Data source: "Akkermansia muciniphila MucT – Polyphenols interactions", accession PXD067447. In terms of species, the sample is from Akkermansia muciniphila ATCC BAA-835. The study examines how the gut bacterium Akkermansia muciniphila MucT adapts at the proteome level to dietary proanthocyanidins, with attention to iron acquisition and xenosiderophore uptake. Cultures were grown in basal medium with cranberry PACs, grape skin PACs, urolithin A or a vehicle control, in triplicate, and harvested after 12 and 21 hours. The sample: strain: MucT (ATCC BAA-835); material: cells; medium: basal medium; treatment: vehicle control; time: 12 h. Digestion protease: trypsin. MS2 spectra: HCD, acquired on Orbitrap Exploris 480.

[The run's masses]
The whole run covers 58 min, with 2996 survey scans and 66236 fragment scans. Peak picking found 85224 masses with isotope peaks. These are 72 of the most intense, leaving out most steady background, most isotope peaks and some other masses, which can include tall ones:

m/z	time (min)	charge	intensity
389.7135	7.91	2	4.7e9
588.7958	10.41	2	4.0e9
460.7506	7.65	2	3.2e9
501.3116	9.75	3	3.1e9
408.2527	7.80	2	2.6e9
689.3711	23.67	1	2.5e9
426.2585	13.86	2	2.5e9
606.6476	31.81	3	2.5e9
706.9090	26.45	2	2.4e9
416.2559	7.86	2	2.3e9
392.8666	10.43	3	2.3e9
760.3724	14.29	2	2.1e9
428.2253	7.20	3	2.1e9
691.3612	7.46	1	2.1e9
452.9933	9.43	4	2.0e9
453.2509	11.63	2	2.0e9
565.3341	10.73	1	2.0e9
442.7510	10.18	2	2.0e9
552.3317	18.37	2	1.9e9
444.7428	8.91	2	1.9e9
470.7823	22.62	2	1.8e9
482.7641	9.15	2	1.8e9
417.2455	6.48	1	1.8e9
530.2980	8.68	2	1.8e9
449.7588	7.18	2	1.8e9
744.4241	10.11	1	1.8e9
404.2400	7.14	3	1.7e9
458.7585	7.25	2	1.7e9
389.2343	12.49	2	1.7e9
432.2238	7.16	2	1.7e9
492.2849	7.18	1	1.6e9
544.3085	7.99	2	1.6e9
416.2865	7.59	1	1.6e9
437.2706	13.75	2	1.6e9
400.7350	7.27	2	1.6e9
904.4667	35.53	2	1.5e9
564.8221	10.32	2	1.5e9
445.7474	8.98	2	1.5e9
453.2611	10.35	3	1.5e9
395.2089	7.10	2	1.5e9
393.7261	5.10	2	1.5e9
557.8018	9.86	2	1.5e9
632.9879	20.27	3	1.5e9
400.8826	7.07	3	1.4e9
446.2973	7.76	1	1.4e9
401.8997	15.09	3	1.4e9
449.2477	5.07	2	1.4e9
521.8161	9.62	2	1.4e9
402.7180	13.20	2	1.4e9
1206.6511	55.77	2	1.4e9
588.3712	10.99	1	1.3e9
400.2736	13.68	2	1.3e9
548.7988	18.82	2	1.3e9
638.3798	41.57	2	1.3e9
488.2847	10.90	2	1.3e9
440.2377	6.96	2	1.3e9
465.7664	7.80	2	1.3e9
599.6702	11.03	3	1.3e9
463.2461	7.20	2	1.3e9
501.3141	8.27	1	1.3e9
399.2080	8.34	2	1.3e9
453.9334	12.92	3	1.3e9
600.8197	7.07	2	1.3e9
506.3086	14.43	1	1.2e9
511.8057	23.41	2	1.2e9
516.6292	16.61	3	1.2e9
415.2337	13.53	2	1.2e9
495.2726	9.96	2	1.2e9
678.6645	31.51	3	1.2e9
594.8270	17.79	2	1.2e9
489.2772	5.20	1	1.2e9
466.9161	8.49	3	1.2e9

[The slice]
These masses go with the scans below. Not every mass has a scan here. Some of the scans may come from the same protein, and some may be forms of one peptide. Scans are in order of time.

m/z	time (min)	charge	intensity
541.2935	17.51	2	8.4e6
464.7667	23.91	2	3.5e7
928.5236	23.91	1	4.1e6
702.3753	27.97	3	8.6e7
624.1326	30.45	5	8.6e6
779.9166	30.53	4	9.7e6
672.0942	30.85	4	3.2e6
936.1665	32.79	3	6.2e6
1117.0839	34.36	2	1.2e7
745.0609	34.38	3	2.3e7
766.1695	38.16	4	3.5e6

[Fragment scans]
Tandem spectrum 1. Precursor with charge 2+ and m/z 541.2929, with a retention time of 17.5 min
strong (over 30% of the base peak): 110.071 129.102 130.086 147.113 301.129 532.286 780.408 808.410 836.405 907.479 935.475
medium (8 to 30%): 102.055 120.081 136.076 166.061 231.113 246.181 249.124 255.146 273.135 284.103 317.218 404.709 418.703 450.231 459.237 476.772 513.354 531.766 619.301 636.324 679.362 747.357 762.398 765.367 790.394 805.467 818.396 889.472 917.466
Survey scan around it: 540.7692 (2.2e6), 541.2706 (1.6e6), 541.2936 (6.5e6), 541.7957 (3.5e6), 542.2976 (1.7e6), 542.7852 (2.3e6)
Matched peaks:
147.113	y1
246.181	y2
317.218	y3
805.467	y7
476.772	y8²⁺
765.367	b6
836.405	b7
418.703	b7²⁺
935.475	b8
129.102	y1-H2O
130.086	y1-NH3
619.301	b5-H2O
747.357	b6-H2O
818.396	b7-H2O
917.466	b8-H2O
459.237	b8-H2O²⁺
102.055	a1
249.124	a2
808.410	a7
907.479	a8
532.286	p-H2O²⁺
120.081	immonium F
Best candidate: EFGRFQAVK - 99%

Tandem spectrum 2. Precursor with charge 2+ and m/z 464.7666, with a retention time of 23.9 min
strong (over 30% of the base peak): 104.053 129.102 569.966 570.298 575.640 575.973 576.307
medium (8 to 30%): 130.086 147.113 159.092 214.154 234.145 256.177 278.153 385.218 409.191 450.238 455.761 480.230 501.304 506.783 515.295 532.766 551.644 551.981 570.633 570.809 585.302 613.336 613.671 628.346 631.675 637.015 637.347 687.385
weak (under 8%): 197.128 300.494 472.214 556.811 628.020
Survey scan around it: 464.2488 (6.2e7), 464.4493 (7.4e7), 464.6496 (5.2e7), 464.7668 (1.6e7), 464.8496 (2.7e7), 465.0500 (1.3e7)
Matched peaks:
147.113	y1
234.145	y2
501.304	y5
687.385	y6
129.102	y1-H2O
130.086	y1-NH3
214.154	a2
455.761	p-H2O²⁺
159.092	immonium W
Best candidate: QIWPAVSK - 99%

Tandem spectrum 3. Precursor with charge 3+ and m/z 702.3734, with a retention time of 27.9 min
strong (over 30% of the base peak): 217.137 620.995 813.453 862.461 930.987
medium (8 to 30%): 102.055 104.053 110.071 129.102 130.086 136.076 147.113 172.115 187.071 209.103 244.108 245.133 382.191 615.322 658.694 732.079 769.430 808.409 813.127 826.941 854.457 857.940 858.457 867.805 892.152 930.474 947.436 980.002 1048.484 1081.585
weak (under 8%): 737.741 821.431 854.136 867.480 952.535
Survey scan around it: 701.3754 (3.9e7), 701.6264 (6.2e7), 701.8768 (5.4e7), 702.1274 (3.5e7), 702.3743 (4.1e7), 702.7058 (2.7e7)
Matched peaks:
147.113	y1
952.535	y8
1081.585	y9
769.430	y13²⁺
826.941	y14²⁺
862.461	y15²⁺
930.987	y16²⁺
620.995	y16³⁺
658.694	y17³⁺
245.133	b2
382.191	b3
930.474	b16²⁺
980.002	b17²⁺
129.102	y1-H2O
130.086	y1-NH3
217.137	a2
187.071	int(AD)
209.103	int(HA)
102.055	immonium E
104.053	immonium M
110.071	immonium H
Best candidate: MIHADQLSKEFGRFQAVK - 90%

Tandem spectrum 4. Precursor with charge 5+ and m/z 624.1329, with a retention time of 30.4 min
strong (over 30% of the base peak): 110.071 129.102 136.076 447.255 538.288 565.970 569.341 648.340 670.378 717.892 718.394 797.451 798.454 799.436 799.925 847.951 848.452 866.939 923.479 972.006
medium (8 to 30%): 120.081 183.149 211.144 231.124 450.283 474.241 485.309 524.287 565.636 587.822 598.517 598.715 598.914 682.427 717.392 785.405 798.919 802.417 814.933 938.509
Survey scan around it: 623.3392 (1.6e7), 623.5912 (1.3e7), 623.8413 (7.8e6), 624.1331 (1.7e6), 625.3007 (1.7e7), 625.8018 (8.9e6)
Matched peaks:
450.283	y3
670.378	y10²⁺
447.255	y10³⁺
785.405	y12²⁺
866.939	y13²⁺
923.479	y14²⁺
972.006	y15²⁺
648.340	y15³⁺
802.417	y19³⁺
598.517	y24⁵⁺
938.509	b8
538.288	b9²⁺
587.822	b10²⁺
183.149	int(LP-CO)
211.144	int(LP)
110.071	immonium H
120.081	immonium F
136.076	immonium Y
598.715	y24⁵⁺ M+1
598.914	y24⁵⁺ M+2
Best candidate: KHLGYLPEHVPLYDDQRVTEYLKFR - 90%
Looks chimeric with: IRELGIDPYGARFDVTTTPAGLK (4+, m/z 623.34): y5 485.309, b5 569.341, b6 682.427, b7 797.451

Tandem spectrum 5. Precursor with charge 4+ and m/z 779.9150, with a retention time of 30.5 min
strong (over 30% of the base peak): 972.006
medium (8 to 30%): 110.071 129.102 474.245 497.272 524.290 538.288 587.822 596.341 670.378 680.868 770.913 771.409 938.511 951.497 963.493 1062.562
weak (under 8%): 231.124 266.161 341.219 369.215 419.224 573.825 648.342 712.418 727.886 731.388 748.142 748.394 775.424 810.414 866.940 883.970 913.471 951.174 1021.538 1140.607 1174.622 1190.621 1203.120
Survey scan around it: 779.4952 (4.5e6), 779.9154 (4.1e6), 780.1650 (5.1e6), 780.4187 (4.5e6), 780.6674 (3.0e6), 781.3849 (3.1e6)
The same neutral mass as scan 4, in a different charge state and at about the same time. The peaks in common include scan 4's b8, b9²⁺, b10²⁺, y10²⁺, y13²⁺, y15²⁺ and y15³⁺.
Matched peaks:
670.378	y10²⁺
727.886	y11²⁺
866.940	y13²⁺
972.006	y15²⁺
648.342	y15³⁺
1021.538	y16²⁺
1203.120	y19²⁺
913.471	y22³⁺
951.174	y23³⁺
266.161	b2
712.418	b6
938.511	b8
538.288	b9²⁺
587.822	b10²⁺
963.493	y15-NH3²⁺
110.071	immonium H
Best candidate: KHLGYLPEHVPLYDDQRVTEYLKFR - 90%

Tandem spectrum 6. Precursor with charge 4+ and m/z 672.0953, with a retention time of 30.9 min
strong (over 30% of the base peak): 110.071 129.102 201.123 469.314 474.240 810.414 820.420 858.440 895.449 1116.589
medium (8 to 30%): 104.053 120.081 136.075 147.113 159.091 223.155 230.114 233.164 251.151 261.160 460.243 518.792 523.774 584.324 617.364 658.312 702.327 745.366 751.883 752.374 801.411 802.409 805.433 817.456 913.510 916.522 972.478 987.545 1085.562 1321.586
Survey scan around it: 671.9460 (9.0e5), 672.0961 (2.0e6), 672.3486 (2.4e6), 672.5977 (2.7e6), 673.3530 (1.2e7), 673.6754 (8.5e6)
Matched peaks:
147.113	y1
518.792	y8²⁺
820.420	y13²⁺
251.151	b2
584.324	b5
810.414	b7
474.240	b8²⁺
523.774	b9²⁺
129.102	y1-H2O
223.155	a2
110.071	immonium H
136.075	immonium Y
Best candidate: HLGYLPEHVPLYDDQRVTEYLK - 90%

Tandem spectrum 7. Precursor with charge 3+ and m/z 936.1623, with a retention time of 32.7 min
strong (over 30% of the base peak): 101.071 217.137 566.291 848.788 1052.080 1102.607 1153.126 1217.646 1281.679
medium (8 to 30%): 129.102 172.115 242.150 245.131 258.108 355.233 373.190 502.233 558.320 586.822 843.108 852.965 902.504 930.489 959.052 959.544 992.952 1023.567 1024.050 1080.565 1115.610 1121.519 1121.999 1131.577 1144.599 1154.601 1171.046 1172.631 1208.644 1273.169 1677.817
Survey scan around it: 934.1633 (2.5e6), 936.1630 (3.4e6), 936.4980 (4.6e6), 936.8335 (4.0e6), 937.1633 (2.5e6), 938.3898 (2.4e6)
Matched peaks: none
Best candidate: unknown

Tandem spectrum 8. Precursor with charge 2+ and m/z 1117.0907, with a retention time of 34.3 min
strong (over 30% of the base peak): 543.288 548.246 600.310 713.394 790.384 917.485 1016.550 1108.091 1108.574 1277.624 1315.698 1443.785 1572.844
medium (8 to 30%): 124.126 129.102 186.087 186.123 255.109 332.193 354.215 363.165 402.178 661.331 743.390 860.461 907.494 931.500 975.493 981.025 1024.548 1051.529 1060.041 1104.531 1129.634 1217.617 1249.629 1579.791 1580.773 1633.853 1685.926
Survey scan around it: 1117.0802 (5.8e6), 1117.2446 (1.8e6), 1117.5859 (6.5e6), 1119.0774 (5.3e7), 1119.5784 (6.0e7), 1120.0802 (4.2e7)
Matched peaks:
332.193	y4
543.288	y6
600.310	y7
713.394	y8
860.461	y9
917.485	y10
1016.550	y11
1129.634	y12
1315.698	y14
1443.785	y15
1572.844	y16
1685.926	y17
907.494	y18²⁺
981.025	y19²⁺
1024.548	y20²⁺
186.087	b2
548.246	b5
661.331	b6
975.493	b9
1104.531	b10
1217.617	b11
1633.853	b15
129.102	y1-H2O
186.123	y2-H2O
255.109	b3-H2O
402.178	b4-H2O
1108.091	p-H2O²⁺
1108.574	p-NH3²⁺
363.165	int(SFQ)
Best candidate: NASFQIEKGEIVGFLGPNGAGK - 99%

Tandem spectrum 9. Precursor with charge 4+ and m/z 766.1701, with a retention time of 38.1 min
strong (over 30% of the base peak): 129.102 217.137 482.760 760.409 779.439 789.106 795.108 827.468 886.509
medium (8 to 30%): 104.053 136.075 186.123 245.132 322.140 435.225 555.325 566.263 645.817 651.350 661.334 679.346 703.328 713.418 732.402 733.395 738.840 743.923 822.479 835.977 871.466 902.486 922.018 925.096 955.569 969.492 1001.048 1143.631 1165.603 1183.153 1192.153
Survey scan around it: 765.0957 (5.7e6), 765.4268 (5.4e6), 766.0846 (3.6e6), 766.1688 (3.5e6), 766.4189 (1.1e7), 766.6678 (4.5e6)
Matched peaks:
713.418	y6
827.468	y7
955.569	y8
743.923	y13²⁺
779.439	y14²⁺
835.977	y15²⁺
886.509	y16²⁺
922.018	y17²⁺
1001.048	y19²⁺
1143.631	y22²⁺
1192.153	y23²⁺
795.108	y23³⁺
245.132	b2
566.263	b5
679.346	b6
129.102	y1-H2O
1183.153	y23-H2O²⁺
661.334	b6-H2O
217.137	a2
651.350	a6
322.140	int(TGY)
435.225	int(LTGY)
104.053	immonium M
136.075	immonium Y
Best candidate: MLTGYLPPTSGTATIAGFDIVKNPLEARK - 90%

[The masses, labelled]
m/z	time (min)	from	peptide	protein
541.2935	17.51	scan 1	EFGRFQAVK	ABC transporter related (B2UL61)
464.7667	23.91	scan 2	QIWPAVSK	ABC transporter related (B2UL61)
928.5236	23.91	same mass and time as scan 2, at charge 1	QIWPAVSK	ABC transporter related (B2UL61)
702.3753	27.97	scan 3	MIHADQLSKEFGRFQAVK	ABC transporter related (B2UL61)
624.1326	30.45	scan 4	KHLGYLPEHVPLYDDQRVTEYLKFR	ABC transporter related (B2UL61)
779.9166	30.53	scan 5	KHLGYLPEHVPLYDDQRVTEYLKFR	ABC transporter related (B2UL61)
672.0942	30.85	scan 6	HLGYLPEHVPLYDDQRVTEYLK	ABC transporter related (B2UL61)
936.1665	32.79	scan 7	unknown	-
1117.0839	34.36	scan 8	NASFQIEKGEIVGFLGPNGAGK	ABC transporter related (B2UL61)
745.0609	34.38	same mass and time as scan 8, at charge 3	NASFQIEKGEIVGFLGPNGAGK	ABC transporter related (B2UL61)
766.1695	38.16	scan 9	MLTGYLPPTSGTATIAGFDIVKNPLEARK	ABC transporter related (B2UL61)

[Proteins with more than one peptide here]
- Scans 1, 2, 3, 4, 5, 6, 8 and 9: 7 peptides of ABC transporter related (Amuc_0003, B2UL61). These scans cover residues 1-40, 46-98 and 108-115 of its 311 residues.